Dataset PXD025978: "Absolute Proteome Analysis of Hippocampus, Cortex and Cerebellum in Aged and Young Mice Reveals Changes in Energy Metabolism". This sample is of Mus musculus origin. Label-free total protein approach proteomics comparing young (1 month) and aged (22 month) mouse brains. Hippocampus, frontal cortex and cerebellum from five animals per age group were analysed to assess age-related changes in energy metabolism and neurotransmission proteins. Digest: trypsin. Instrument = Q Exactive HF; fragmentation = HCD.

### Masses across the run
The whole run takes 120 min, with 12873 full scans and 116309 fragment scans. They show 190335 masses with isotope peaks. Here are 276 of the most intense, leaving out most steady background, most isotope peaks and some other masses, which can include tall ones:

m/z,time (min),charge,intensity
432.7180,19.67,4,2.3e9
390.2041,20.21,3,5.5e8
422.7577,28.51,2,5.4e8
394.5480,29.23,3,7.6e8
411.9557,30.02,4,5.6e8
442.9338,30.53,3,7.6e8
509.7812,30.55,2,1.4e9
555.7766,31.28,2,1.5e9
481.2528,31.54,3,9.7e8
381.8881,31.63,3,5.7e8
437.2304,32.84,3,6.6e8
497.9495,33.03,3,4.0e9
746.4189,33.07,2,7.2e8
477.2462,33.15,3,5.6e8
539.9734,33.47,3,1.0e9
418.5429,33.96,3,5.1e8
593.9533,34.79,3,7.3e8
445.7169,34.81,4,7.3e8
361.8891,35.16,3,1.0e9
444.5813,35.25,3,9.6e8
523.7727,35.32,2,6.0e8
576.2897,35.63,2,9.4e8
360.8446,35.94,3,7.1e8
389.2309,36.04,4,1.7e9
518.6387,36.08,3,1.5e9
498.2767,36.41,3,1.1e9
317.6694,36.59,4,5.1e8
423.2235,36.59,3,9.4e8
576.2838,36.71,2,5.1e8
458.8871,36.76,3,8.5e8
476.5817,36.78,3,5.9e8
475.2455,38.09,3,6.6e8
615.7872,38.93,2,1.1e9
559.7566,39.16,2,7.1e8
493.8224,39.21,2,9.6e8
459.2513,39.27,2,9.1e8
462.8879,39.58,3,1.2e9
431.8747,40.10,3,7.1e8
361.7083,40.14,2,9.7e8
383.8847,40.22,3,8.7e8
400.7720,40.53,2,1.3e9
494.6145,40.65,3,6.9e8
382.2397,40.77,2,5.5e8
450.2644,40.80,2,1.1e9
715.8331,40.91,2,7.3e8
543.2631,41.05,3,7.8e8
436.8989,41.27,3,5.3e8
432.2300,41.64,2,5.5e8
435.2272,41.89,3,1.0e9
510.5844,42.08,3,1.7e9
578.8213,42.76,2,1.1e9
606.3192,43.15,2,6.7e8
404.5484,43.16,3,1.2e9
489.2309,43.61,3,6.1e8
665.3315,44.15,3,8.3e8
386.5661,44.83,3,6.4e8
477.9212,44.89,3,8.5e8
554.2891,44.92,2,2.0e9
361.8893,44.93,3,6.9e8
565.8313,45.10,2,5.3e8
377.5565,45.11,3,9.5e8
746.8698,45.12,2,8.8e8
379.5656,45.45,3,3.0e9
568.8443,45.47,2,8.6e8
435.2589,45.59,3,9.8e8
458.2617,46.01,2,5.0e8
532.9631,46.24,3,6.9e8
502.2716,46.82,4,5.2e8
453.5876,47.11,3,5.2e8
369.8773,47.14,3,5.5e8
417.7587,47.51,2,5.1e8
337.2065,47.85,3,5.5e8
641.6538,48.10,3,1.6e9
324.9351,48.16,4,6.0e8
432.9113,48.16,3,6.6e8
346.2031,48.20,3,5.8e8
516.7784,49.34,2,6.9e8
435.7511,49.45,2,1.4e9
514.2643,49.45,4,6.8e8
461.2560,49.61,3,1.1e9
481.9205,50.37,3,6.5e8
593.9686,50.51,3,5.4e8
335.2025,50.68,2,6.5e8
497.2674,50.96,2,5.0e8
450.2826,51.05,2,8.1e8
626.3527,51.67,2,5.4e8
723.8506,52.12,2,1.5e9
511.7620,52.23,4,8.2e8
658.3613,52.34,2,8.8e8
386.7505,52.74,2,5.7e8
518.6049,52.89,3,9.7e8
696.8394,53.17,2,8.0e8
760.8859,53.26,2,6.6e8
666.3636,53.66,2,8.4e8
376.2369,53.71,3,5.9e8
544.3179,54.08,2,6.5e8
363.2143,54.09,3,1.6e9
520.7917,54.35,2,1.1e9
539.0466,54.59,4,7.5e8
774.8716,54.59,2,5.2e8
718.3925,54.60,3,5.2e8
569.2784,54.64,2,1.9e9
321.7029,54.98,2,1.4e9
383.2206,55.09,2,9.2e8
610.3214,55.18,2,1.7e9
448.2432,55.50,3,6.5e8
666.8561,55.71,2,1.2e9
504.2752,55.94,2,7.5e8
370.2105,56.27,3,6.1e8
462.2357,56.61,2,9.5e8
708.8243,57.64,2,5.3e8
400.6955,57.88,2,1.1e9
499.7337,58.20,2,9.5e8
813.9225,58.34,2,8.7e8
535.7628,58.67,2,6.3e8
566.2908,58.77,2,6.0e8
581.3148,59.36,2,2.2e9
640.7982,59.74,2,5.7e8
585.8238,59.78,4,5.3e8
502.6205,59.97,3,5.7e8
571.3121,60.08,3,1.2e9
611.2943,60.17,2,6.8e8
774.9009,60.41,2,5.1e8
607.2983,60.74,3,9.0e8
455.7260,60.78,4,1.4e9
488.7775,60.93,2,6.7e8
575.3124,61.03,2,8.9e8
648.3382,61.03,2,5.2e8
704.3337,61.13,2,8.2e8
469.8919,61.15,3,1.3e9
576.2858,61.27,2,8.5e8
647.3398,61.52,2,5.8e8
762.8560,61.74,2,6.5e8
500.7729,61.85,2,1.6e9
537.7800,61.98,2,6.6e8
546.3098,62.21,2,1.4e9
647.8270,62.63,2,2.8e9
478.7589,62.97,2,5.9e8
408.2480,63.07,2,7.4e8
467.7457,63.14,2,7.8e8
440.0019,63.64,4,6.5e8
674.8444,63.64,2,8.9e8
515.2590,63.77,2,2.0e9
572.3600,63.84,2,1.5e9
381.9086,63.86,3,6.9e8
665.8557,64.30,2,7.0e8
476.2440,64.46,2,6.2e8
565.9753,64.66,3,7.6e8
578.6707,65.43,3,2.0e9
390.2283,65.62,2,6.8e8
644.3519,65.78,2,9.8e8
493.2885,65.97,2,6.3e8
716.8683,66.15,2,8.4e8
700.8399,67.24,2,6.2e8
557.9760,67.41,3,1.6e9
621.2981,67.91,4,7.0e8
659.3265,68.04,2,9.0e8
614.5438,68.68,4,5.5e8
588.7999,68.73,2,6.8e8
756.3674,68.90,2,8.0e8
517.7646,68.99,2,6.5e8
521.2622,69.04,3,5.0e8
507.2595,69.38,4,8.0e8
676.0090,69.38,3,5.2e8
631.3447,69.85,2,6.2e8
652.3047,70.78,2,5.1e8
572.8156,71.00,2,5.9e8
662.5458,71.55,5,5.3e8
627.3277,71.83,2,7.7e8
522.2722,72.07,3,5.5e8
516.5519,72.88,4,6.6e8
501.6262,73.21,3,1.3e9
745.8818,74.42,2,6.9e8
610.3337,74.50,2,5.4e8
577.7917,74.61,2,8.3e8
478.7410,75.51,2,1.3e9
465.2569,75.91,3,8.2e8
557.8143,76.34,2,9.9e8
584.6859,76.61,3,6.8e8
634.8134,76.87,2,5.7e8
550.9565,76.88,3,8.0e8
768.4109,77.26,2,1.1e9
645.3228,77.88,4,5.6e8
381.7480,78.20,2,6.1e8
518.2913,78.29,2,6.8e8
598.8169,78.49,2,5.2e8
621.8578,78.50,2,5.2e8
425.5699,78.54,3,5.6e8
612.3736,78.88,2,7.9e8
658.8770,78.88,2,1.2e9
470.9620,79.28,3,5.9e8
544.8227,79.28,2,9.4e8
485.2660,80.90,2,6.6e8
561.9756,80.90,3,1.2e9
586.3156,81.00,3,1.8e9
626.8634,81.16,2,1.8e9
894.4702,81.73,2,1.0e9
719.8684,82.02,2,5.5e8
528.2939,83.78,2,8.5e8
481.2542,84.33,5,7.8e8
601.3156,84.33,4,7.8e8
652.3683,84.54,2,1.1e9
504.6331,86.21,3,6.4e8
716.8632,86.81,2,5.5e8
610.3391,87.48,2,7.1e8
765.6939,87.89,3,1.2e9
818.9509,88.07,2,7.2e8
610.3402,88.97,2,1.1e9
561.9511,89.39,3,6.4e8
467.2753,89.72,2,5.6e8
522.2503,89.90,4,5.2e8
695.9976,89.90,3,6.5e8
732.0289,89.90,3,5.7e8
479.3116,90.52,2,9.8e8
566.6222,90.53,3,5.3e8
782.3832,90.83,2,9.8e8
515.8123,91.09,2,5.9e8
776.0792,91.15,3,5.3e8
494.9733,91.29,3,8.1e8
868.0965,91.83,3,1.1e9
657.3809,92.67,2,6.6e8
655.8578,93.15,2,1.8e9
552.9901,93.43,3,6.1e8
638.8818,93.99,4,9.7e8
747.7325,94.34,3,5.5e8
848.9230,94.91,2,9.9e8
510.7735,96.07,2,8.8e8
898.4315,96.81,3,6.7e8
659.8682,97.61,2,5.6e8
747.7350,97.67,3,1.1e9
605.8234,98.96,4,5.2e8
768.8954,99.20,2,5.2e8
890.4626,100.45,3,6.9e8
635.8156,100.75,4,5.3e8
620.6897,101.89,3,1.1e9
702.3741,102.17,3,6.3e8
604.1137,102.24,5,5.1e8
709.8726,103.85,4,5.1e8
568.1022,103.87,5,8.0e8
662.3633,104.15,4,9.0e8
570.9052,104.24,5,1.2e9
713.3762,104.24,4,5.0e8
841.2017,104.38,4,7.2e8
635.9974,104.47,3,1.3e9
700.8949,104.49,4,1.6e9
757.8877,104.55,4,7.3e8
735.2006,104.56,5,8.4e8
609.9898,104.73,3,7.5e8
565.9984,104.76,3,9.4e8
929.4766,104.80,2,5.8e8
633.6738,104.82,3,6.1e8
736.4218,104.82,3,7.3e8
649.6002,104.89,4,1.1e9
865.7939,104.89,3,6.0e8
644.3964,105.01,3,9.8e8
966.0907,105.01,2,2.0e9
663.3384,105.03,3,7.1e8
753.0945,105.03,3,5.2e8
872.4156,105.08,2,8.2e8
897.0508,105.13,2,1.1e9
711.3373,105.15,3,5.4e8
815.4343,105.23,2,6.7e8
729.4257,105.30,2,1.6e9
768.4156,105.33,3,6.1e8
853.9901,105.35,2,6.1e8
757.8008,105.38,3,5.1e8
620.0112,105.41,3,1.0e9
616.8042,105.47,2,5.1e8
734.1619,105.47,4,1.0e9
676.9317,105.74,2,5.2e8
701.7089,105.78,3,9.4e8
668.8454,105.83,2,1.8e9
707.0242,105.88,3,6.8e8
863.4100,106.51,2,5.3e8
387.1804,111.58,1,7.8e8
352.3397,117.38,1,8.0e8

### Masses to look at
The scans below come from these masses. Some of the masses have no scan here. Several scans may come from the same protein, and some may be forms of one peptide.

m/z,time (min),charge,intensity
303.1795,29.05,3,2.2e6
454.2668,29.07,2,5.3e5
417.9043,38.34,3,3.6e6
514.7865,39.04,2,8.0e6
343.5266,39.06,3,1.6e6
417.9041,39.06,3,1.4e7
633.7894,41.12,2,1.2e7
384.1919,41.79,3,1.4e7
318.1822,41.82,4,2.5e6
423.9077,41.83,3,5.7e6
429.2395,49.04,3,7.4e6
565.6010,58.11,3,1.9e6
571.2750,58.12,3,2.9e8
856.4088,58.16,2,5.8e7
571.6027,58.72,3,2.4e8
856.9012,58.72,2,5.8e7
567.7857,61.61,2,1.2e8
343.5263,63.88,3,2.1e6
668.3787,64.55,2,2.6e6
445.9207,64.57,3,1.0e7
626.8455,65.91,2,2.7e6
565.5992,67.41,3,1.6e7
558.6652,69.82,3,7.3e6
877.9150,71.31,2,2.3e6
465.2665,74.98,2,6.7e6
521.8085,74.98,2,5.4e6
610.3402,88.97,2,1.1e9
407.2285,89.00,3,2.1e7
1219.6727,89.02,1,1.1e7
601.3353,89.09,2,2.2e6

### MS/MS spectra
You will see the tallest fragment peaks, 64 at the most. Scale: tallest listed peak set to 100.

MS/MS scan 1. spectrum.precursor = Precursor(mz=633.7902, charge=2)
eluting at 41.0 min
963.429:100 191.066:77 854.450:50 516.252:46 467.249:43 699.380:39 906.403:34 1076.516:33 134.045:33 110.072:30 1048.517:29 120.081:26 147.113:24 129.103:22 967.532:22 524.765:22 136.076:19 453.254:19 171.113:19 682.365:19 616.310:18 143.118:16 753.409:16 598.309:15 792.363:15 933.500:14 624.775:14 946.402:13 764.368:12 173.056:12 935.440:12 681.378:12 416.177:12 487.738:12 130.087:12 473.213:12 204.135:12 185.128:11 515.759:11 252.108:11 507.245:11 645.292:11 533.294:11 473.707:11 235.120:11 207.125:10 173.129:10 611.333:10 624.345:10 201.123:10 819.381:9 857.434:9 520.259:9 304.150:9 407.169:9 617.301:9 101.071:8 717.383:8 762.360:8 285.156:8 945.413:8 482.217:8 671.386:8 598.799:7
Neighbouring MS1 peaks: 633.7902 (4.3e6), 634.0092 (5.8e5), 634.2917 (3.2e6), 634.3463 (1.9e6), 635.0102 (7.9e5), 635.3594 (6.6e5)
Explained peaks: 134.045 -> y1 +D, 191.066 -> y2 +G, 304.150 -> y3 +L, 516.252 -> b5, 645.292 -> b6 +E, 792.363 -> b7 +F, 906.403 -> b8 +N, 963.429 -> b9 +G, 482.217 -> b9 2+, 1076.516 -> b10 +L, 173.056 -> y2-H2O, 945.413 -> b9-H2O, 946.402 -> b9-NH3, 473.213 -> b9-H2O 2+, 473.707 -> b9-NH3 2+, 617.301 -> a6, 764.368 -> a7, 1048.517 -> a10, 285.156 -> internal NGL, 101.071 -> imm Q, 120.081 -> imm F
Call: GSSQREFNGLGD
Confidence: high, 99%

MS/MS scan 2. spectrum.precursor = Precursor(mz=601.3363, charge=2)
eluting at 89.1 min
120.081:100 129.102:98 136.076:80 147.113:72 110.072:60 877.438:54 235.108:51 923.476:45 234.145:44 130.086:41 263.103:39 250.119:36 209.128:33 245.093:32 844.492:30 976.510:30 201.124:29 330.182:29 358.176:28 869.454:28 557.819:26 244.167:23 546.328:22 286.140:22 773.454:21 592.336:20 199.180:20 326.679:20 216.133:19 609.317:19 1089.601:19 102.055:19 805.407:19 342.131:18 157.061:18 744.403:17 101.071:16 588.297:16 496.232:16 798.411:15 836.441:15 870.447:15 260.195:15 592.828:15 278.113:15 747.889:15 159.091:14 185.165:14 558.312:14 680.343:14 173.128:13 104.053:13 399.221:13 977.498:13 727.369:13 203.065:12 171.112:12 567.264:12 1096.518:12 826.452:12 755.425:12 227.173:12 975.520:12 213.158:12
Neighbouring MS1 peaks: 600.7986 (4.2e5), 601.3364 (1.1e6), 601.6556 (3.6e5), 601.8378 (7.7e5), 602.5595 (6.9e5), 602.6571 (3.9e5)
Explained peaks: 147.113 -> y1 +K, 234.145 -> y2 +S, 546.328 -> y6, 773.454 -> y9 +GGI, 844.492 -> y10 +A, 245.093 -> b2 +D(-h2o)F, 358.176 -> b3 +L, 727.369 -> b8, 798.411 -> b9 +A, 869.454 -> b10 +A, 129.102 -> y1-H2O, 130.086 -> y1-NH3, 216.133 -> y2-H2O, 330.182 -> a3, 592.336 -> p-H2O 2+, 592.828 -> p-NH3 2+, 120.081 -> imm F
Call: D(-h2o)FLAGGIAAAVSK
Confidence: medium, 70%

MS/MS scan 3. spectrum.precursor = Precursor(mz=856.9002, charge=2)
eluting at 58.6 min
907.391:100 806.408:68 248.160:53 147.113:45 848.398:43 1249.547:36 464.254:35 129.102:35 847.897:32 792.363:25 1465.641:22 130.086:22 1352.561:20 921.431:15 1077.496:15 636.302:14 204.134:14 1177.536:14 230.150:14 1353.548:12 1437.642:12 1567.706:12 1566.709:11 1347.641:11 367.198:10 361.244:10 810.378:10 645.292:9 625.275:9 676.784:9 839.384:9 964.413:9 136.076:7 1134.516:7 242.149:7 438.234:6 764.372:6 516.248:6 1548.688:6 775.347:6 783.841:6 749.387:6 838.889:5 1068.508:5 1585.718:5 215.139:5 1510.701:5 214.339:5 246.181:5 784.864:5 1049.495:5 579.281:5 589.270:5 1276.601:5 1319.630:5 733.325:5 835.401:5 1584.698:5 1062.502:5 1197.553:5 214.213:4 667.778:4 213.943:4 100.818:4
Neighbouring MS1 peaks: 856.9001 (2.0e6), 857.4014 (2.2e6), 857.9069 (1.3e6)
Relative to scan 1, the neutral mass is about 446.22 Da heavier. The peaks in common include that scan's b5, b6 and b7.
Explained peaks: 147.113 -> y1 +K, 248.160 -> y2 +T, 361.244 -> y3 +L, 464.254 -> y4 +C, 579.281 -> y5 +D, 636.302 -> y6 +G, 749.387 -> y7 +L, 806.408 -> y8 +G, 921.431 -> y9 +N(deam), 1068.508 -> y10 +F, 1197.553 -> y11 +E, 784.864 -> y14 2+ +SQR, 516.248 -> b5, 645.292 -> b6 +E, 792.363 -> b7 +F, 907.391 -> b8 +N(deam), 964.413 -> b9 +G, 1077.496 -> b10 +L, 1134.516 -> b11 +G, 1249.547 -> b12 +D, 625.275 -> b12 2+, 1352.561 -> b13 +C, 676.784 -> b13 2+, 1465.641 -> b14 +L, 733.325 -> b14 2+, 783.841 -> b15 2+ +T, 129.102 -> y1-H2O, 130.086 -> y1-NH3, 230.150 -> y2-H2O, 775.347 -> b7-NH3, 667.778 -> b13-H2O 2+, 1548.688 -> b15-H2O, 764.372 -> a7, 1049.495 -> a10, 1437.642 -> a14, 847.897 -> p-H2O 2+, 215.139 -> internal LT, 848.398 -> p-H2O 2+ M+1
Call: GSSQREFN(deam)GLGDCLTK
Confidence: high, 99%

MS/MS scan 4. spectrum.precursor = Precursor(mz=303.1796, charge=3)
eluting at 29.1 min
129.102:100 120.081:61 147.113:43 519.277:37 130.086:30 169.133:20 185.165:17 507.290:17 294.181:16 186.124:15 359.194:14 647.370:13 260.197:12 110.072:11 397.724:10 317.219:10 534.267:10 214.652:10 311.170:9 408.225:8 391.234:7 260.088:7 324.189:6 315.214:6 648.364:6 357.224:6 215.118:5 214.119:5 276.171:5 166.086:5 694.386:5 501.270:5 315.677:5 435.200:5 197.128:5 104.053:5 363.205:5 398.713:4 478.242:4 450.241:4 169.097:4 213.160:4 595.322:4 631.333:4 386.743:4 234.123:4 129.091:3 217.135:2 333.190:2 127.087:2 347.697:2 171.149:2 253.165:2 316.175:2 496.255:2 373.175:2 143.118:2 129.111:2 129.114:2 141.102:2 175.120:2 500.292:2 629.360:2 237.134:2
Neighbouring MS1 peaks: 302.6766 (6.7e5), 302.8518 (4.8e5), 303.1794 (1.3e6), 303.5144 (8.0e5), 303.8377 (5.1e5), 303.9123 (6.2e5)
Explained peaks: 147.113 -> y1 +K, 260.197 -> y2 +L, 317.219 -> y3 +G, 519.277 -> y5 +SD, 647.370 -> y6 +K, 324.189 -> y6 2+, 397.724 -> y7 2+ +F, 129.102 -> y1-H2O, 130.086 -> y1-NH3, 501.270 -> y5-H2O, 629.360 -> y6-H2O, 315.677 -> y6-NH3 2+, 186.124 -> b3-H2O 2+, 260.088 -> internal SDG, 363.205 -> internal FKS, 120.081 -> imm F
Call: IFKSDGLK
Confidence: high, 99%

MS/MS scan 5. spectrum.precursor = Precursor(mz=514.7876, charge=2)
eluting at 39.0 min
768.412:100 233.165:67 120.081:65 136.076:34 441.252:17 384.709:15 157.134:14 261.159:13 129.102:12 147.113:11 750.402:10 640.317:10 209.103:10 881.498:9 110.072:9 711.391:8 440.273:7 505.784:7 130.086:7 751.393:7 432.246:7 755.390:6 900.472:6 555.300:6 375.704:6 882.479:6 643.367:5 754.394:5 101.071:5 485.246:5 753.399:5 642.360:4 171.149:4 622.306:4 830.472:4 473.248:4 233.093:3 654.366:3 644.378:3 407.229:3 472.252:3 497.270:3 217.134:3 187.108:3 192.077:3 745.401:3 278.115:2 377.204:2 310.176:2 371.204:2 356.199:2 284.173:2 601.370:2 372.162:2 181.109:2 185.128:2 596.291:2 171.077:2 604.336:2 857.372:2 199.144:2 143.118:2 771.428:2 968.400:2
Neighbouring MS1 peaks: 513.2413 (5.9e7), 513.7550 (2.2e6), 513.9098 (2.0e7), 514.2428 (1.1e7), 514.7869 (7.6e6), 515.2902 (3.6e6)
Explained peaks: 147.113 -> y1 +K, 284.173 -> y2 +H, 440.273 -> y3 +R, 555.300 -> y4 +D, 654.366 -> y5 +V, 711.391 -> y6 +G, 356.199 -> y6 2+, 768.412 -> y7 +G, 384.709 -> y7 2+, 881.498 -> y8 +L, 441.252 -> y8 2+, 261.159 -> b2 +FL, 745.401 -> b7, 129.102 -> y1-H2O, 130.086 -> y1-NH3, 750.402 -> y7-H2O, 375.704 -> y7-H2O 2+, 432.246 -> y8-H2O 2+, 233.165 -> a2, 505.784 -> p-H2O 2+, 371.204 -> internal VDR, 110.072 -> imm H, 120.081 -> imm F
Call: FLGGVDRHK
Confidence: high, 99%

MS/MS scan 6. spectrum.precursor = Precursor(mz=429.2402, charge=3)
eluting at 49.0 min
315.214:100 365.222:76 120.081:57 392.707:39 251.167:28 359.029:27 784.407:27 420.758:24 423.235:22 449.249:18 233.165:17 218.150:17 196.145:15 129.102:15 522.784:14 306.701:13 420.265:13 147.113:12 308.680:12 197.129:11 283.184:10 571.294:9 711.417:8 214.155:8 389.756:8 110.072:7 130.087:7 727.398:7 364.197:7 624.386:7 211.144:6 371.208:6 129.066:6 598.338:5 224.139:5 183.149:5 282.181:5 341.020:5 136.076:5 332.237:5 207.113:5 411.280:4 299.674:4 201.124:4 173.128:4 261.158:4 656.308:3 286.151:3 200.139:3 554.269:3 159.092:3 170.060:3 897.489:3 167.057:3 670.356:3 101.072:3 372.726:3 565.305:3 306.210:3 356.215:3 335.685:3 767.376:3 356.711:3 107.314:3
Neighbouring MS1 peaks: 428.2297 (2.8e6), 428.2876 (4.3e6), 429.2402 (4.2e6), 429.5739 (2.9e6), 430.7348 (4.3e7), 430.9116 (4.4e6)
Explained peaks: 147.113 -> y1 +K, 571.294 -> y4 +DRH(ox), 286.151 -> y4 2+, 335.685 -> y5 2+ +V, 364.197 -> y6 2+ +G, 784.407 -> y7 +G, 392.707 -> y7 2+, 897.489 -> y8 +L, 449.249 -> y8 2+, 522.784 -> y9 2+ +F, 129.102 -> y1-H2O, 130.087 -> y1-NH3, 554.269 -> y4-NH3, 767.376 -> y7-NH3, 224.139 -> b2-H2O, 371.208 -> b3-H2O, 598.338 -> b6-H2O, 101.072 -> a1, 214.155 -> a2, 423.235 -> p-H2O 3+, 110.072 -> imm H, 120.081 -> imm F
Call: QIFLGGVDRH(ox)K
Confidence: medium, 70%

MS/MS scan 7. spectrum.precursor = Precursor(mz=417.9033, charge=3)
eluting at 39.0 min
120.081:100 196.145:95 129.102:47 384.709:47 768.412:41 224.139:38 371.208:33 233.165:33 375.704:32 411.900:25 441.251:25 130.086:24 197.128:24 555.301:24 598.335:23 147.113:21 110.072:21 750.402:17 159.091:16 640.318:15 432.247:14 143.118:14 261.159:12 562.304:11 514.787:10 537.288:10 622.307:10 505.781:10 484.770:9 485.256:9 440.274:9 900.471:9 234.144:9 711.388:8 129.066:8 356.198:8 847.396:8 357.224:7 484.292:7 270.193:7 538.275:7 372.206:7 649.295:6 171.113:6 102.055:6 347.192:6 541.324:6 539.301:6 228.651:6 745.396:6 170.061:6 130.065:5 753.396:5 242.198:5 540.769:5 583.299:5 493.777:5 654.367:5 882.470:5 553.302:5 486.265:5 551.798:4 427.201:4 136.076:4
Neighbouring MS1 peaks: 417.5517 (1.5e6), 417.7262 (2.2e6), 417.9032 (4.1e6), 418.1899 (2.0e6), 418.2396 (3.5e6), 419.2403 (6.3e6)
Explained peaks: no ion series assigned
Call: unknown

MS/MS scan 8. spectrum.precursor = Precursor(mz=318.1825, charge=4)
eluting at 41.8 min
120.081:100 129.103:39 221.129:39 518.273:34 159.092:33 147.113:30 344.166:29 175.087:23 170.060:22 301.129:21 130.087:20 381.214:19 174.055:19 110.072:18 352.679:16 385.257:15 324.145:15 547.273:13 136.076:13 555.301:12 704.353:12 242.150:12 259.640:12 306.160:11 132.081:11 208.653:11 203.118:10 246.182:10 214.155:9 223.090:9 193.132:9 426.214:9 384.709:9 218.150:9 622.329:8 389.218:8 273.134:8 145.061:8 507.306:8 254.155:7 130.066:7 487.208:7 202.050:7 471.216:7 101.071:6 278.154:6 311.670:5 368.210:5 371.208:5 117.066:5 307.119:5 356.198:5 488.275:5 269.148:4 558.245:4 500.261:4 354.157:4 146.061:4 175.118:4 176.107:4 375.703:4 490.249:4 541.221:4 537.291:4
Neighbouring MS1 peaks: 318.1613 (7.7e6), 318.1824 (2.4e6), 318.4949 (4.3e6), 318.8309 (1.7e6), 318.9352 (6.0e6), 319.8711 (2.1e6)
Compared with scan 5, this peptide measures about 241.14 Da heavier. Recurring here: scan 5's y1, y4, y6 2+ and y7 2+.
Explained peaks: 147.113 -> y1 +K, 555.301 -> y4 +DRH, 278.154 -> y4 2+, 356.198 -> y6 2+ +GV, 384.709 -> y7 2+ +G, 221.129 -> y8 4+ +L, 242.150 -> b2 +QI, 389.218 -> b3 +F, 129.103 -> y1-H2O, 130.087 -> y1-NH3, 537.291 -> y4-H2O, 269.148 -> y4-H2O 2+, 375.703 -> y7-H2O 2+, 371.208 -> b3-H2O, 101.071 -> a1, 214.155 -> a2, 110.072 -> imm H, 120.081 -> imm F
Call: QIFLGGVDRHK
Confidence: high, 99%

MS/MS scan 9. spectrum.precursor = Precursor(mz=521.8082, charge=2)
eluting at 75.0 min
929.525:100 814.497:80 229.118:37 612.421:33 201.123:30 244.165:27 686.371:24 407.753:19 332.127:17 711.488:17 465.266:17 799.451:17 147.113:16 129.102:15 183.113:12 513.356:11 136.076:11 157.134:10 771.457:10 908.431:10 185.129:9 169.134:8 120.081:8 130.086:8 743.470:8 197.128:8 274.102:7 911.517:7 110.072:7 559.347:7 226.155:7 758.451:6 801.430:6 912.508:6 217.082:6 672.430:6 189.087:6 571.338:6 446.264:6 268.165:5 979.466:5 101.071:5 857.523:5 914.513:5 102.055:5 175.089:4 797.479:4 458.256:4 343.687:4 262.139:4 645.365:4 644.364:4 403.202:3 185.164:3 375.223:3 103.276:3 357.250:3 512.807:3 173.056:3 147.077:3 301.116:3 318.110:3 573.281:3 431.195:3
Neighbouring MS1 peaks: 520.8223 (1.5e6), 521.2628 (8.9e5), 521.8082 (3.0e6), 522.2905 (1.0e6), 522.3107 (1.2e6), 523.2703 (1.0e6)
Explained peaks: 147.113 -> y1 +K, 244.165 -> y2 +P, 357.250 -> y3 +I, 513.356 -> y4 +R, 612.421 -> y5 +V, 711.488 -> y6 +V, 814.497 -> y7 +C, 407.753 -> y7 2+, 929.525 -> y8 +D, 465.266 -> y8 2+, 229.118 -> b2 +ID, 332.127 -> b3 +C, 431.195 -> b4 +V, 686.371 -> b6 +VR, 343.687 -> b6 2+, 799.451 -> b7 +I, 129.102 -> y1-H2O, 130.086 -> y1-NH3, 226.155 -> y2-H2O, 911.517 -> y8-H2O, 201.123 -> a2, 403.202 -> a4, 771.457 -> a7, 512.807 -> p-H2O 2+, 318.110 -> internal DCV, 458.256 -> internal CVVR
Call: IDCVVRIPK
Confidence: high, 99%

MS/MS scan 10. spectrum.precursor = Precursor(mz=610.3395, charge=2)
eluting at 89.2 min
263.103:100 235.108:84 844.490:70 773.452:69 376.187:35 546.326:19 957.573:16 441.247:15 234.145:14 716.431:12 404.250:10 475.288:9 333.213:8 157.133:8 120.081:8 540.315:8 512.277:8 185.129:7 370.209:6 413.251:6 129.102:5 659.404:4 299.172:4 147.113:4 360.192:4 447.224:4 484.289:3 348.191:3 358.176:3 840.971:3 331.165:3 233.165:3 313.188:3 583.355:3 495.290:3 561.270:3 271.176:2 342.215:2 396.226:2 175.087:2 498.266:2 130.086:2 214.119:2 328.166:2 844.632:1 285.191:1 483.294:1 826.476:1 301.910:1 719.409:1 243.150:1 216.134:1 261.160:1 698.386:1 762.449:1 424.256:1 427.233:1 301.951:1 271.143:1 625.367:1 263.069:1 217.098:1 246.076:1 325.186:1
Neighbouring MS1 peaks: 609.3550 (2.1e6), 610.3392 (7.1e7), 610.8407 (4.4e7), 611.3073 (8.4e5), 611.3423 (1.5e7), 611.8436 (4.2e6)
Explained peaks: 147.113 -> y1 +K, 234.145 -> y2 +S, 333.213 -> y3 +V, 404.250 -> y4 +A, 475.288 -> y5 +A, 546.326 -> y6 +A, 659.404 -> y7 +I, 716.431 -> y8 +G, 773.452 -> y9 +G, 844.490 -> y10 +A, 957.573 -> y11 +L, 263.103 -> b2 +DF, 376.187 -> b3 +L, 447.224 -> b4 +A, 561.270 -> b6 +GG, 129.102 -> y1-H2O, 130.086 -> y1-NH3, 216.134 -> y2-H2O, 826.476 -> y10-H2O, 358.176 -> b3-H2O, 235.108 -> a2, 348.191 -> a3, 157.133 -> internal LA-CO, 185.129 -> internal LA, 214.119 -> internal AAA, 233.165 -> internal FL-CO, 261.160 -> internal FL, 299.172 -> internal LAGG, 313.188 -> internal GIAA, 120.081 -> imm F
Call: DFLAGGIAAAVSK
Confidence: high, 99%

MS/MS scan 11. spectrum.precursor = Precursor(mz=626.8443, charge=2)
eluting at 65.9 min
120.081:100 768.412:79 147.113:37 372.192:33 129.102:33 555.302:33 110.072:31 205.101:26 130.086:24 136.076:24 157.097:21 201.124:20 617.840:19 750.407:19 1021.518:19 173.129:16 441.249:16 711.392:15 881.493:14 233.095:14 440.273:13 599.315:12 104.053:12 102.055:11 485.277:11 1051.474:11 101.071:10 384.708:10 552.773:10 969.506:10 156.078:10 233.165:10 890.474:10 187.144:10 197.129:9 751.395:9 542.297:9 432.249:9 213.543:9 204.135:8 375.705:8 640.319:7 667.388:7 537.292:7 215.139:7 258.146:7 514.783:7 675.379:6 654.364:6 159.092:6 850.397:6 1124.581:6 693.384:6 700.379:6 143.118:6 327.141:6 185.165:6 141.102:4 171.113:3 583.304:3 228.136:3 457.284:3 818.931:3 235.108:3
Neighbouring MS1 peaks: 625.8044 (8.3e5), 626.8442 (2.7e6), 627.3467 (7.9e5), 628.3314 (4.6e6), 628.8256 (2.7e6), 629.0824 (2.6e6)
Compared with scan 8, this peptide measures about 17.03 Da lighter. The peaks in common include that scan's y1, y4 and y7 2+. Shifted by that mass: that scan's b3 to 372.192.
Explained peaks: 147.113 -> y1 +K, 440.273 -> y3 +RH, 555.302 -> y4 +D, 654.364 -> y5 +V, 711.392 -> y6 +G, 768.412 -> y7 +G, 384.708 -> y7 2+, 881.493 -> y8 +L, 441.249 -> y8 2+, 514.783 -> y9 2+ +F, 372.192 -> b3 +(pyro)-QIF, 485.277 -> b4 +L, 542.297 -> b5 +G, 599.315 -> b6 +G, 969.506 -> b9 +VDR, 129.102 -> y1-H2O, 130.086 -> y1-NH3, 537.292 -> y4-H2O, 693.384 -> y6-H2O, 750.407 -> y7-H2O, 751.395 -> y7-NH3, 375.705 -> y7-H2O 2+, 432.249 -> y8-H2O 2+, 197.129 -> a2, 457.284 -> a4, 617.840 -> p-H2O 2+, 143.118 -> internal LG-CO, 157.097 -> internal GV, 171.113 -> internal LG, 228.136 -> internal LGG, 101.071 -> imm Q, 110.072 -> imm H, 120.081 -> imm F
Call: (pyro)-QIFLGGVDRHK
Confidence: high, 99%

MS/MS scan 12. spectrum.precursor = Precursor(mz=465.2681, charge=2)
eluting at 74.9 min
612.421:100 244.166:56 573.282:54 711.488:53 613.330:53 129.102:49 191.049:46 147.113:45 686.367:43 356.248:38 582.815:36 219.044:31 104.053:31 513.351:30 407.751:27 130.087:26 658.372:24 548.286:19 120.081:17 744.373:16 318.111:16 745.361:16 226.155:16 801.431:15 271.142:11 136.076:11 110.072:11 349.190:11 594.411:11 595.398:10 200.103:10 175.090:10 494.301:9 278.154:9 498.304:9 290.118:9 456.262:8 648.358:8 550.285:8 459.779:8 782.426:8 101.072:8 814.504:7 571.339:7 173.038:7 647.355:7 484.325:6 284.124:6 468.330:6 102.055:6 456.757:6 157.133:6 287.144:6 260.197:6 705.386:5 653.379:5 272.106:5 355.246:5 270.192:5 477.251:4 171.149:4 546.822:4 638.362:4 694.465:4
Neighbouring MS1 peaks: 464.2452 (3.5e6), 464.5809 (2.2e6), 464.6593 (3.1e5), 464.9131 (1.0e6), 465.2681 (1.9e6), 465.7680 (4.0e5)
Against scan 9, this peptide measures about 113.08 Da lighter. The two peak together, so the shorter may have broken off the longer in the ion source. The peaks in common include that scan's y1, y2, y4, y5, y6, y7 and y7 2+. Shifted by that mass, divided by the ion's charge: that scan's b3 to 219.044 (b2 here), b4 to 318.111 (b3 here), b6 to 573.282 (b5 here), b6 2+ to 287.144 (b5 2+ here), b7 to 686.367 (b6 here).
Explained peaks: 147.113 -> y1 +K, 244.166 -> y2 +P, 513.351 -> y4 +RI, 612.421 -> y5 +V, 711.488 -> y6 +V, 356.248 -> y6 2+, 814.504 -> y7 +C, 407.751 -> y7 2+, 219.044 -> b2 +DC, 318.111 -> b3 +V, 573.282 -> b5 +VR, 287.144 -> b5 2+, 686.367 -> b6 +I, 129.102 -> y1-H2O, 130.087 -> y1-NH3, 226.155 -> y2-H2O, 595.398 -> y5-NH3, 694.465 -> y6-NH3, 191.049 -> a2, 290.118 -> a3, 658.372 -> a6, 456.262 -> p-H2O 2+, 456.757 -> p-NH3 2+, 270.192 -> internal RI, 355.246 -> internal VVR, 468.330 -> internal VVRI
Call: DCVVRIPK
Confidence: high, 99%

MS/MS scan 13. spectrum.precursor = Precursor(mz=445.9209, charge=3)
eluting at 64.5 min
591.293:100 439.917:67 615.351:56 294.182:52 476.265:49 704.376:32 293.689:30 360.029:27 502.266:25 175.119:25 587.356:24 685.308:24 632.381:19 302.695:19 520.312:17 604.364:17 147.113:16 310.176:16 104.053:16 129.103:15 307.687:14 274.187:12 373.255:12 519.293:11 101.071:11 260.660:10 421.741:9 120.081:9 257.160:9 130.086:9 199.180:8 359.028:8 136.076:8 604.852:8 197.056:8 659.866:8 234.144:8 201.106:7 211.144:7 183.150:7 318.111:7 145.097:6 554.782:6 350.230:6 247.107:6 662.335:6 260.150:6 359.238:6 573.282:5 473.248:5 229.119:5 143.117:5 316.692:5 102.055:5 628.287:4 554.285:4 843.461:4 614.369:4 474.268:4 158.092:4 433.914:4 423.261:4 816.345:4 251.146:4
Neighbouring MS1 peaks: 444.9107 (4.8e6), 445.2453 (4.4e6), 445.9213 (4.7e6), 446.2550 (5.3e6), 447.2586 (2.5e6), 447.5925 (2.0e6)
Explained peaks: 175.119 -> y1 +R, 274.187 -> y2 +V, 373.255 -> y3 +V, 476.265 -> y4 +C, 591.293 -> y5 +D, 704.376 -> y6 +I, 519.293 -> b4, 260.150 -> b4 2+, 632.381 -> b5 +I, 316.692 -> b5 2+, 158.092 -> y1-NH3, 257.160 -> y2-NH3, 573.282 -> y5-H2O, 502.266 -> b4-NH3, 251.146 -> b4-H2O 2+, 614.369 -> b5-H2O, 615.351 -> b5-NH3, 307.687 -> b5-H2O 2+, 843.461 -> b7-NH3, 421.741 -> b7-H2O 2+, 473.248 -> b8-H2O 2+, 101.071 -> a1, 439.917 -> p-H2O 3+, 229.119 -> internal ID, 318.111 -> internal DCV, 136.076 -> imm Y
Call: QYK(me3)GIIDCVVR
Confidence: fairly high, 85%

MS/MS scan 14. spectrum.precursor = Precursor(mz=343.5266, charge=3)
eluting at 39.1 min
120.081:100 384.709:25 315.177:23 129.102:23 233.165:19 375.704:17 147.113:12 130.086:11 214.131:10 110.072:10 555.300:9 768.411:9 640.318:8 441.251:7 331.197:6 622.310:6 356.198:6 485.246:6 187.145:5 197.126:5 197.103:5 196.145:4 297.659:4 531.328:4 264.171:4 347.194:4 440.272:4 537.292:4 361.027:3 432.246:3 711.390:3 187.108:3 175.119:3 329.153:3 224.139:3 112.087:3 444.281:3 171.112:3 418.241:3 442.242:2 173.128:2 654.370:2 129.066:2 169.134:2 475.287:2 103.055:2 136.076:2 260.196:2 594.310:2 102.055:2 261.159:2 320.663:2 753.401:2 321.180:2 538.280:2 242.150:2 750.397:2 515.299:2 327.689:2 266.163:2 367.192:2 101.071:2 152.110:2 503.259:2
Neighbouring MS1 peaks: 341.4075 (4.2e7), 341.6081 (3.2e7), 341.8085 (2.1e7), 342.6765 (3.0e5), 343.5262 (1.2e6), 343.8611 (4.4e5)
Same neutral mass as scan 5, at another charge and at about the same time. Recurring here: scan 5's y3, y4, y5, y6, y6 2+, y7, y7 2+ and y8 2+.
Explained peaks: 147.113 -> y1 +K, 440.272 -> y3 +RH, 555.300 -> y4 +D, 654.370 -> y5 +V, 327.689 -> y5 2+, 711.390 -> y6 +G, 356.198 -> y6 2+, 768.411 -> y7 +G, 384.709 -> y7 2+, 441.251 -> y8 2+ +L, 261.159 -> b2 +FL, 129.102 -> y1-H2O, 130.086 -> y1-NH3, 266.163 -> y2-H2O, 537.292 -> y4-H2O, 347.194 -> y6-H2O 2+, 750.397 -> y7-H2O, 375.704 -> y7-H2O 2+, 432.246 -> y8-H2O 2+, 233.165 -> a2, 171.112 -> internal LG, 110.072 -> imm H, 112.087 -> imm R-NH3, 120.081 -> imm F
Call: FLGGVDRHK
Confidence: high, 99%

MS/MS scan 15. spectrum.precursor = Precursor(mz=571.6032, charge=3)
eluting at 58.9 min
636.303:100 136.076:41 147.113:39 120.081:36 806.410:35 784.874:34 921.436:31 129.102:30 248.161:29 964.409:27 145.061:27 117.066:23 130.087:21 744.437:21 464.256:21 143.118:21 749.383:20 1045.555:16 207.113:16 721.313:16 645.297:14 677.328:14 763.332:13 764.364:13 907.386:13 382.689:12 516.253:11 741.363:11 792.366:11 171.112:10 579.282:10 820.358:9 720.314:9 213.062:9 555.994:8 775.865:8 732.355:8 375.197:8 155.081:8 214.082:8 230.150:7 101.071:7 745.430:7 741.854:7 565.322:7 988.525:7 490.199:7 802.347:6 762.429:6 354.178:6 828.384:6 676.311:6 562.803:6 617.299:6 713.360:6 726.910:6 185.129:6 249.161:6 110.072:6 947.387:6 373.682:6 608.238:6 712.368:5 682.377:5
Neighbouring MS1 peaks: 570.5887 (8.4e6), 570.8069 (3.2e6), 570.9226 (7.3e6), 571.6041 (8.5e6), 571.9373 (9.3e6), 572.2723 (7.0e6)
Same neutral mass as scan 3, in a different charge state and at about the same time. Shared peaks include that scan's y2, y4, y5, y6, y7, y8, y9 and y14 2+.
Explained peaks: 147.113 -> y1 +K, 248.161 -> y2 +T, 464.256 -> y4 +CL, 579.282 -> y5 +D, 636.303 -> y6 +G, 749.383 -> y7 +L, 375.197 -> y7 2+, 806.410 -> y8 +G, 921.436 -> y9 +N(deam), 677.328 -> y12 2+ +REF, 741.363 -> y13 2+ +Q, 784.874 -> y14 2+ +S, 828.384 -> y15 2+ +S, 145.061 -> b2 +GS, 516.253 -> b5 +SQR, 645.297 -> b6 +E, 792.366 -> b7 +F, 907.386 -> b8 +N(deam), 964.409 -> b9 +G, 129.102 -> y1-H2O, 130.087 -> y1-NH3, 230.150 -> y2-H2O, 732.355 -> y7-NH3, 775.865 -> y14-H2O 2+, 214.082 -> b3-H2O, 947.387 -> b9-NH3, 117.066 -> a2, 617.299 -> a6, 143.118 -> internal GL-CO, 171.112 -> internal GL, 101.071 -> imm Q, 120.081 -> imm F
Call: GSSQREFN(deam)GLGDCLTK
Confidence: high, 99%

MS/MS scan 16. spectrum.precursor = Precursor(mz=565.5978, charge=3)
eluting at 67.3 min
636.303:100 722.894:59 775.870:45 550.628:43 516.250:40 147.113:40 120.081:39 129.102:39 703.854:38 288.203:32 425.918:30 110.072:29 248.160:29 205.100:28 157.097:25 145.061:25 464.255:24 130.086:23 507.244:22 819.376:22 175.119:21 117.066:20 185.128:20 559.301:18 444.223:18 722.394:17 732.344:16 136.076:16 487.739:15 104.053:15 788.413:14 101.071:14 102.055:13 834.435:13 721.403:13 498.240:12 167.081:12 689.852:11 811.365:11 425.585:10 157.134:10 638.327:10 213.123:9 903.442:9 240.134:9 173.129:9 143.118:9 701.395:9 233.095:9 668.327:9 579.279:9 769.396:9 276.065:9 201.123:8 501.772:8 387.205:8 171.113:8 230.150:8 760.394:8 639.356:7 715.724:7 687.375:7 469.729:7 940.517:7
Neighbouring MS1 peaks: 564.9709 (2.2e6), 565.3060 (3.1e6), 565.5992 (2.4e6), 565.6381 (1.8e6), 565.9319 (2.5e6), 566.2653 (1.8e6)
Against scan 3, this peptide measures about 18.01 Da lighter. The peaks in common include scan 3's b5, y1, y2, y4, y5 and y6. Moved by the same mass, divided by the ion's charge: scan 3's y14 2+ to 775.870.
Explained peaks: 147.113 -> y1 +K, 248.160 -> y2 +T, 464.255 -> y4 +CL, 579.279 -> y5 +D, 636.303 -> y6 +G, 668.327 -> y12 2+, 732.344 -> y13 2+ +Q, 775.870 -> y14 2+ +S, 819.376 -> y15 2+ +S, 145.061 -> b2 +GS, 516.250 -> b5 +SQR, 129.102 -> y1-H2O, 130.086 -> y1-NH3, 230.150 -> y2-H2O, 498.240 -> b5-H2O, 117.066 -> a2, 276.065 -> internal GDC, 101.071 -> imm Q, 102.055 -> imm E, 120.081 -> imm F
Call: GSSQREFN(-nh3)GLGDCLTK
Confidence: medium, 65%

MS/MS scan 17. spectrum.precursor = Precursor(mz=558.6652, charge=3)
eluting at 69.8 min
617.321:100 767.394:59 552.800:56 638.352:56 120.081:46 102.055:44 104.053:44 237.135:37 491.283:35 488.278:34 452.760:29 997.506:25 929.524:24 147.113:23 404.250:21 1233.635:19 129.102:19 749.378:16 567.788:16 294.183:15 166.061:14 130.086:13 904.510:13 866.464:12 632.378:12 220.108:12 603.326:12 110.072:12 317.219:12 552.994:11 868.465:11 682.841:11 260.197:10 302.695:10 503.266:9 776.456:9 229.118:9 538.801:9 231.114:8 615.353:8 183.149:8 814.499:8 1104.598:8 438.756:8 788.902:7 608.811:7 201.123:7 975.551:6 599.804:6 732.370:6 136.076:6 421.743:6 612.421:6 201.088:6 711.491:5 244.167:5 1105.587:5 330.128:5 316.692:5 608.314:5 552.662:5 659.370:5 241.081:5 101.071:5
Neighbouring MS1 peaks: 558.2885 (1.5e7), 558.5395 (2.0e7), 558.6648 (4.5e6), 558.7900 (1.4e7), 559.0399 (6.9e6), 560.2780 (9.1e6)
Explained peaks: 147.113 -> y1 +K, 244.167 -> y2 +P, 612.421 -> y5 +VRI, 711.491 -> y6 +V, 814.499 -> y7 +C, 929.524 -> y8 +D, 632.378 -> b5, 316.692 -> b5 2+, 659.370 -> b11 2+, 129.102 -> y1-H2O, 130.086 -> y1-NH3, 615.353 -> b5-NH3, 421.743 -> b7-H2O 2+, 101.071 -> a1, 552.662 -> p-H2O 3+, 552.994 -> p-NH3 3+, 136.076 -> imm Y
Call: QYK(me3)GIIDCVVRIPK
Confidence: very low, 35%

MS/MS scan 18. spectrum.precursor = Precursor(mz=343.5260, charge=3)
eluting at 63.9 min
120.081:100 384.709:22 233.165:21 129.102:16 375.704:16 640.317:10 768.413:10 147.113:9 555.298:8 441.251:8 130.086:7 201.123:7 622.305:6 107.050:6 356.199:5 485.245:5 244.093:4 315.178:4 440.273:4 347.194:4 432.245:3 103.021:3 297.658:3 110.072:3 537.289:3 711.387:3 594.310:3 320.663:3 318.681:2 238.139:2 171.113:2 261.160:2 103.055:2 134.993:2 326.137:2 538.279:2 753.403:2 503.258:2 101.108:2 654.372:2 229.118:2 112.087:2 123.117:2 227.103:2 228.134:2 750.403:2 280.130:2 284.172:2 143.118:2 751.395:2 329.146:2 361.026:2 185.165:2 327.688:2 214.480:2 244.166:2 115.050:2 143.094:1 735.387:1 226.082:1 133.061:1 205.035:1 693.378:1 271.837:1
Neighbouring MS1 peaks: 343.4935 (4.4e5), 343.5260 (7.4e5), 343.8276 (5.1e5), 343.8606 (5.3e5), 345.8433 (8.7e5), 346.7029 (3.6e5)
The same precursor as scan 14, but 25 min later. The peaks in common include that scan's y4, y5, y5 2+, y6, y6 2+, y7, y7 2+ and y8 2+.
Explained peaks: 147.113 -> y1 +K, 284.172 -> y2 +H, 440.273 -> y3 +R, 555.298 -> y4 +D, 654.372 -> y5 +V, 327.688 -> y5 2+, 711.387 -> y6 +G, 356.199 -> y6 2+, 768.413 -> y7 +G, 384.709 -> y7 2+, 441.251 -> y8 2+ +L, 261.160 -> b2 +FL, 129.102 -> y1-H2O, 130.086 -> y1-NH3, 537.289 -> y4-H2O, 318.681 -> y5-H2O 2+, 693.378 -> y6-H2O, 347.194 -> y6-H2O 2+, 750.403 -> y7-H2O, 375.704 -> y7-H2O 2+, 432.245 -> y8-H2O 2+, 233.165 -> a2, 115.050 -> internal GG, 143.118 -> internal LG-CO, 171.113 -> internal LG, 228.134 -> internal LGG, 329.146 -> internal GGVD, 101.108 -> imm K, 110.072 -> imm H, 112.087 -> imm R-NH3, 120.081 -> imm F
Call: FLGGVDRHK
Confidence: high, 99%

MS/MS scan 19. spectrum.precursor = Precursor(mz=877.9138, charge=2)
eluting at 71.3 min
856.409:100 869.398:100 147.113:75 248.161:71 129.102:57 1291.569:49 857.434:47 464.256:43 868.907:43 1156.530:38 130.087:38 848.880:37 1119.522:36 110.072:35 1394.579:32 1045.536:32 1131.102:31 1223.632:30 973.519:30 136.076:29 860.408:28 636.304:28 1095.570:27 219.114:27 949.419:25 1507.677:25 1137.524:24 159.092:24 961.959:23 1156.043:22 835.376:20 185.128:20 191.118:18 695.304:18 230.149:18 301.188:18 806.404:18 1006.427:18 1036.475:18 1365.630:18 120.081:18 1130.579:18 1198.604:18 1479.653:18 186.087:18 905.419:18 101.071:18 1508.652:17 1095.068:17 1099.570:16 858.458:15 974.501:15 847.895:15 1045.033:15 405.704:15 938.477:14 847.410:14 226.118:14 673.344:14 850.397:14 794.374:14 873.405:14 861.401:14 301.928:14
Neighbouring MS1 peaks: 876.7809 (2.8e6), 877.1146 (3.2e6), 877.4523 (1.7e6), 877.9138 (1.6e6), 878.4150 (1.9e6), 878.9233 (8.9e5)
Explained peaks: 147.113 -> y1 +K, 248.161 -> y2 +T, 464.256 -> y4 +CL, 636.304 -> y6 +GD, 806.404 -> y8 +GL, 835.376 -> b7, 949.419 -> b8 +N, 1006.427 -> b9 +G, 1119.522 -> b10 +L, 1291.569 -> b12 +GD, 1394.579 -> b13 +C, 1507.677 -> b14 +L, 129.102 -> y1-H2O, 130.087 -> y1-NH3, 230.149 -> y2-H2O, 868.907 -> p-H2O 2+, 869.398 -> p-NH3 2+, 101.071 -> imm Q, 120.081 -> imm F
Call: (carb)-GSSQREFNGLGDCLTK
Confidence: low, 50%

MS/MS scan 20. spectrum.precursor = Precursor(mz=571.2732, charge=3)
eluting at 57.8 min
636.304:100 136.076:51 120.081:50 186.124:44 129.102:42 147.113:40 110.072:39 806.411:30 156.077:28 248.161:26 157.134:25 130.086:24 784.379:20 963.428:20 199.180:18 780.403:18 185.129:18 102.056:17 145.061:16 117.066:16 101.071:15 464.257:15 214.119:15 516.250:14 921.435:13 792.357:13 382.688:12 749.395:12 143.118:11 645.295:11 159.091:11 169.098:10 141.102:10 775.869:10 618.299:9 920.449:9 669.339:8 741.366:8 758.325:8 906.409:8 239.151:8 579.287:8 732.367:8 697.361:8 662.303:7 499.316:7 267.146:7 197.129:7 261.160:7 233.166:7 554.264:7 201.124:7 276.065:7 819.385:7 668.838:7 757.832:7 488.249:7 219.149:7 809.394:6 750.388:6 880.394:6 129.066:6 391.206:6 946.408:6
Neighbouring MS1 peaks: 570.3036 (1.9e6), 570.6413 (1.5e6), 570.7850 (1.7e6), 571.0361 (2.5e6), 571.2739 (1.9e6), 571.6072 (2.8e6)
Against scan 3, this peptide measures about 0.99 Da lighter. Shared peaks include scan 3's b7, y1, y2, y4, y5, y6, y7 and y8. Moved by the same mass, divided by the ion's charge: that scan's b8 to 906.409, b9 to 963.428, y9 to 920.449, y14 2+ to 784.379.
Explained peaks: 147.113 -> y1 +K, 248.161 -> y2 +T, 464.257 -> y4 +CL, 579.287 -> y5 +D, 636.304 -> y6 +G, 749.395 -> y7 +L, 806.411 -> y8 +G, 920.449 -> y9 +N, 784.379 -> y14 2+, 145.061 -> b2 +GS, 516.250 -> b5 +SQR, 645.295 -> b6 +E, 792.357 -> b7 +F, 906.409 -> b8 +N, 963.428 -> b9 +G, 129.102 -> y1-H2O, 130.086 -> y1-NH3, 618.299 -> y6-H2O, 732.367 -> y7-NH3, 775.869 -> y14-NH3 2+, 819.385 -> y15-NH3 2+, 946.408 -> b9-NH3, 117.066 -> a2, 276.065 -> internal GDC, 101.071 -> imm Q, 102.056 -> imm E, 120.081 -> imm F
Call: GSSQREFNGLGDCLTK
Confidence: high, 99%

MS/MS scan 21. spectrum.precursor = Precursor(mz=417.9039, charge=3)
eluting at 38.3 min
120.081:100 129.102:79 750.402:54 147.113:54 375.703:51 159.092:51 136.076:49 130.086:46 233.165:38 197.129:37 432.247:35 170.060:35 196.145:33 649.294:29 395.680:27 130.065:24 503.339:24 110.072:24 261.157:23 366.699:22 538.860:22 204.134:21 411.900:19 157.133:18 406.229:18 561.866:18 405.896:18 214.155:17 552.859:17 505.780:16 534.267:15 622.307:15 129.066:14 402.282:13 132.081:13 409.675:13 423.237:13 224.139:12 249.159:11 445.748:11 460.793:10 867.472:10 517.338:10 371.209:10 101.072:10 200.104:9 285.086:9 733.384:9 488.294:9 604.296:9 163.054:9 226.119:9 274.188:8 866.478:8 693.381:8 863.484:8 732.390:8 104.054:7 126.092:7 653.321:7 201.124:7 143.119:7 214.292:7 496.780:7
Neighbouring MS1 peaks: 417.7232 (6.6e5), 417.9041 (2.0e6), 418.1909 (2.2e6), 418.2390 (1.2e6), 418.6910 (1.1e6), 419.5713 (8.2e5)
Explained peaks: 147.113 -> y1 +K, 693.381 -> y6, 750.402 -> y7 +G, 375.703 -> y7 2+, 863.484 -> y8 +L, 432.247 -> y8 2+, 505.780 -> y9 2+ +F, 129.102 -> y1-H2O, 130.086 -> y1-NH3, 732.390 -> y7-H2O, 366.699 -> y7-H2O 2+, 423.237 -> y8-H2O 2+, 496.780 -> y9-H2O 2+, 224.139 -> b2-H2O, 371.209 -> b3-H2O, 101.072 -> a1, 214.155 -> a2, 411.900 -> p-H2O 3+, 110.072 -> imm H, 120.081 -> imm F
Call: QIFLGGVD(-h2o)RHK
Confidence: fairly high, 85%

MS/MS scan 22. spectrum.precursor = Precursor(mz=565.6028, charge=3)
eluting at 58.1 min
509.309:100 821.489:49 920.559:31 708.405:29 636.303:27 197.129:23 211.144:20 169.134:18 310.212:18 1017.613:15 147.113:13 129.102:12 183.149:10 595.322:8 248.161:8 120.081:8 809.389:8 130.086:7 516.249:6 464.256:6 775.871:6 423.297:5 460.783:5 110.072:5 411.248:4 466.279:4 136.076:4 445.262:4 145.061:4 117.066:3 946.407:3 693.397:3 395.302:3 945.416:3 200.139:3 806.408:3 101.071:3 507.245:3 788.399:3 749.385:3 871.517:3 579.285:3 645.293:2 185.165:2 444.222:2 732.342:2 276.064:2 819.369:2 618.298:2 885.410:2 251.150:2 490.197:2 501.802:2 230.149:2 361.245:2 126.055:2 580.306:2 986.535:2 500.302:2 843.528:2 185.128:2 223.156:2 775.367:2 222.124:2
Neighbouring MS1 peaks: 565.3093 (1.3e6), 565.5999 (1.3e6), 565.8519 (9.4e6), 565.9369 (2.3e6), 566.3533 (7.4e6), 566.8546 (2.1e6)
Explained peaks: 147.113 -> y1 +K, 248.161 -> y2 +T, 361.245 -> y3 +L, 464.256 -> y4 +C, 579.285 -> y5 +D, 636.303 -> y6 +G, 749.385 -> y7 +L, 806.408 -> y8 +G, 732.342 -> y13 2+, 775.871 -> y14 2+ +S, 819.369 -> y15 2+ +S, 145.061 -> b2 +GS, 516.249 -> b5 +SQR, 645.293 -> b6 +E, 946.407 -> b9 +FN(-nh3)G, 129.102 -> y1-H2O, 130.086 -> y1-NH3, 230.149 -> y2-H2O, 618.298 -> y6-H2O, 788.399 -> y8-H2O, 885.410 -> y9-H2O, 117.066 -> a2, 276.064 -> internal GDC, 101.071 -> imm Q, 120.081 -> imm F
Call: GSSQREFN(-nh3)GLGDCLTK
Confidence: low, 40%

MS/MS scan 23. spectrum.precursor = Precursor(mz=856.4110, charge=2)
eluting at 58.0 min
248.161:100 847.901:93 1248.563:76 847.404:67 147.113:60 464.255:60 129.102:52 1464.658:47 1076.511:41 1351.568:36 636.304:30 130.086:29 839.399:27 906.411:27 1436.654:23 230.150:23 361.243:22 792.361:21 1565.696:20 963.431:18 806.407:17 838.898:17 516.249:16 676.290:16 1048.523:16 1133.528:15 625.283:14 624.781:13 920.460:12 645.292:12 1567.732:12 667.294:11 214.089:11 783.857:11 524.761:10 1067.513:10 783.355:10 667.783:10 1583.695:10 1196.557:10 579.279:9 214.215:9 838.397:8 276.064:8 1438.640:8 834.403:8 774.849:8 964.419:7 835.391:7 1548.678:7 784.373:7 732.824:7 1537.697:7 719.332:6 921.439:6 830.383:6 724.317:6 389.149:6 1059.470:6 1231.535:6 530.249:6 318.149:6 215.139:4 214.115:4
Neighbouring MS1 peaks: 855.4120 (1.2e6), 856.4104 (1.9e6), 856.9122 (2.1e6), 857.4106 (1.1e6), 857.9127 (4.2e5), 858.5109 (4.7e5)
The same neutral mass as scan 20, at another charge and at about the same time. Shared peaks include scan 20's y1, y2, y4, y5, y6, y8, y9 and y14 2+.
Explained peaks: 147.113 -> y1 +K, 248.161 -> y2 +T, 361.243 -> y3 +L, 464.255 -> y4 +C, 579.279 -> y5 +D, 636.304 -> y6 +G, 806.407 -> y8 +GL, 920.460 -> y9 +N, 1067.513 -> y10 +F, 1196.557 -> y11 +E, 1567.732 -> y14 +SQR, 784.373 -> y14 2+, 516.249 -> b5, 645.292 -> b6 +E, 792.361 -> b7 +F, 906.411 -> b8 +N, 963.431 -> b9 +G, 1076.511 -> b10 +L, 1133.528 -> b11 +G, 1248.563 -> b12 +D, 624.781 -> b12 2+, 1351.568 -> b13 +C, 676.290 -> b13 2+, 1464.658 -> b14 +L, 732.824 -> b14 2+, 1565.696 -> b15 +T, 783.355 -> b15 2+, 129.102 -> y1-H2O, 130.086 -> y1-NH3, 230.150 -> y2-H2O, 1059.470 -> b10-NH3, 530.249 -> b10-NH3 2+, 1231.535 -> b12-NH3, 667.294 -> b13-H2O 2+, 667.783 -> b13-NH3 2+, 724.317 -> b14-NH3 2+, 1548.678 -> b15-NH3, 774.849 -> b15-NH3 2+, 1436.654 -> a14, 1537.697 -> a15, 847.404 -> p-H2O 2+, 847.901 -> p-NH3 2+, 215.139 -> internal LT, 276.064 -> internal GDC, 318.149 -> internal CLT, 389.149 -> internal LGDC, 625.283 -> b12 2+ M+1, 783.857 -> b15 2+ M+1
Call: GSSQREFNGLGDCLTK
Confidence: high, 99%

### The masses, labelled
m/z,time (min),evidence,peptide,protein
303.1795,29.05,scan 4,IFKSDGLK,Slc25a4
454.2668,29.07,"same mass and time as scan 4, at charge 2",IFKSDGLK,Slc25a4
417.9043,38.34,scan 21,QIFLGGVD(-h2o)RHK,Slc25a4
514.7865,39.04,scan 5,FLGGVDRHK,Slc25a4
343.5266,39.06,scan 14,FLGGVDRHK,Slc25a4
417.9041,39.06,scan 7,unknown,-
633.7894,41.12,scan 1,GSSQREFNGLGD,Slc25a4
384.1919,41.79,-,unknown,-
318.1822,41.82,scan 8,QIFLGGVDRHK,Slc25a4
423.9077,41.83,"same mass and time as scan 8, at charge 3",QIFLGGVDRHK,Slc25a4
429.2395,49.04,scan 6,QIFLGGVDRH(ox)K (uncertain),"Slc25a4, if the peptide is right"
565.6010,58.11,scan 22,GSSQREFN(-nh3)GLGDCLTK (only a guess),"Slc25a4, if the peptide is right"
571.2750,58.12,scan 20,GSSQREFNGLGDCLTK,Slc25a4
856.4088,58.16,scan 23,GSSQREFNGLGDCLTK,Slc25a4
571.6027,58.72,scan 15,GSSQREFN(deam)GLGDCLTK,Slc25a4
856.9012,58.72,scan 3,GSSQREFN(deam)GLGDCLTK,Slc25a4
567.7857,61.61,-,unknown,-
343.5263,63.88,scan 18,FLGGVDRHK,Slc25a4
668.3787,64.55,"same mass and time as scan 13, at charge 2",QYK(me3)GIIDCVVR,Slc25a4 (or a close relative)
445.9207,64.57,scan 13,QYK(me3)GIIDCVVR,Slc25a4 (or a close relative)
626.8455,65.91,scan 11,(pyro)-QIFLGGVDRHK,Slc25a4
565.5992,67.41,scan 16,GSSQREFN(-nh3)GLGDCLTK (uncertain),"Slc25a4, if the peptide is right"
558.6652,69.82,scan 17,QYK(me3)GIIDCVVRIPK (only a guess),"Slc25a4 (or a close relative), if the peptide is right"
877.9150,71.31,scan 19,(carb)-GSSQREFNGLGDCLTK (only a guess),"Slc25a4, if the peptide is right"
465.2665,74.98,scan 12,DCVVRIPK,Slc25a4 (or a close relative)
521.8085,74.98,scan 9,IDCVVRIPK,Slc25a4 (or a close relative)
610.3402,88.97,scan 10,DFLAGGIAAAVSK,Slc25a4
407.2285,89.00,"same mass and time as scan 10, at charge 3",DFLAGGIAAAVSK,Slc25a4
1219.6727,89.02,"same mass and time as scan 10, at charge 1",DFLAGGIAAAVSK,Slc25a4
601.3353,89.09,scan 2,D(-h2o)FLAGGIAAAVSK (uncertain),"Slc25a4, if the peptide is right"

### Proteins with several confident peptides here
- Scans 1, 3, 4, 5, 8, 9, 10, 11, 12, 13, 14, 15, 18, 20, 21 and 23: 9 peptides of ADP/ATP translocase 1 (Slc25a4, P48962). These scans cover residues 11-23, 50-63, 97-107 and 148-171 of its 298 residues. 3 of the peptides could also come from a close relative. Scans 2, 6, 16, 17, 19 and 22 may belong here too.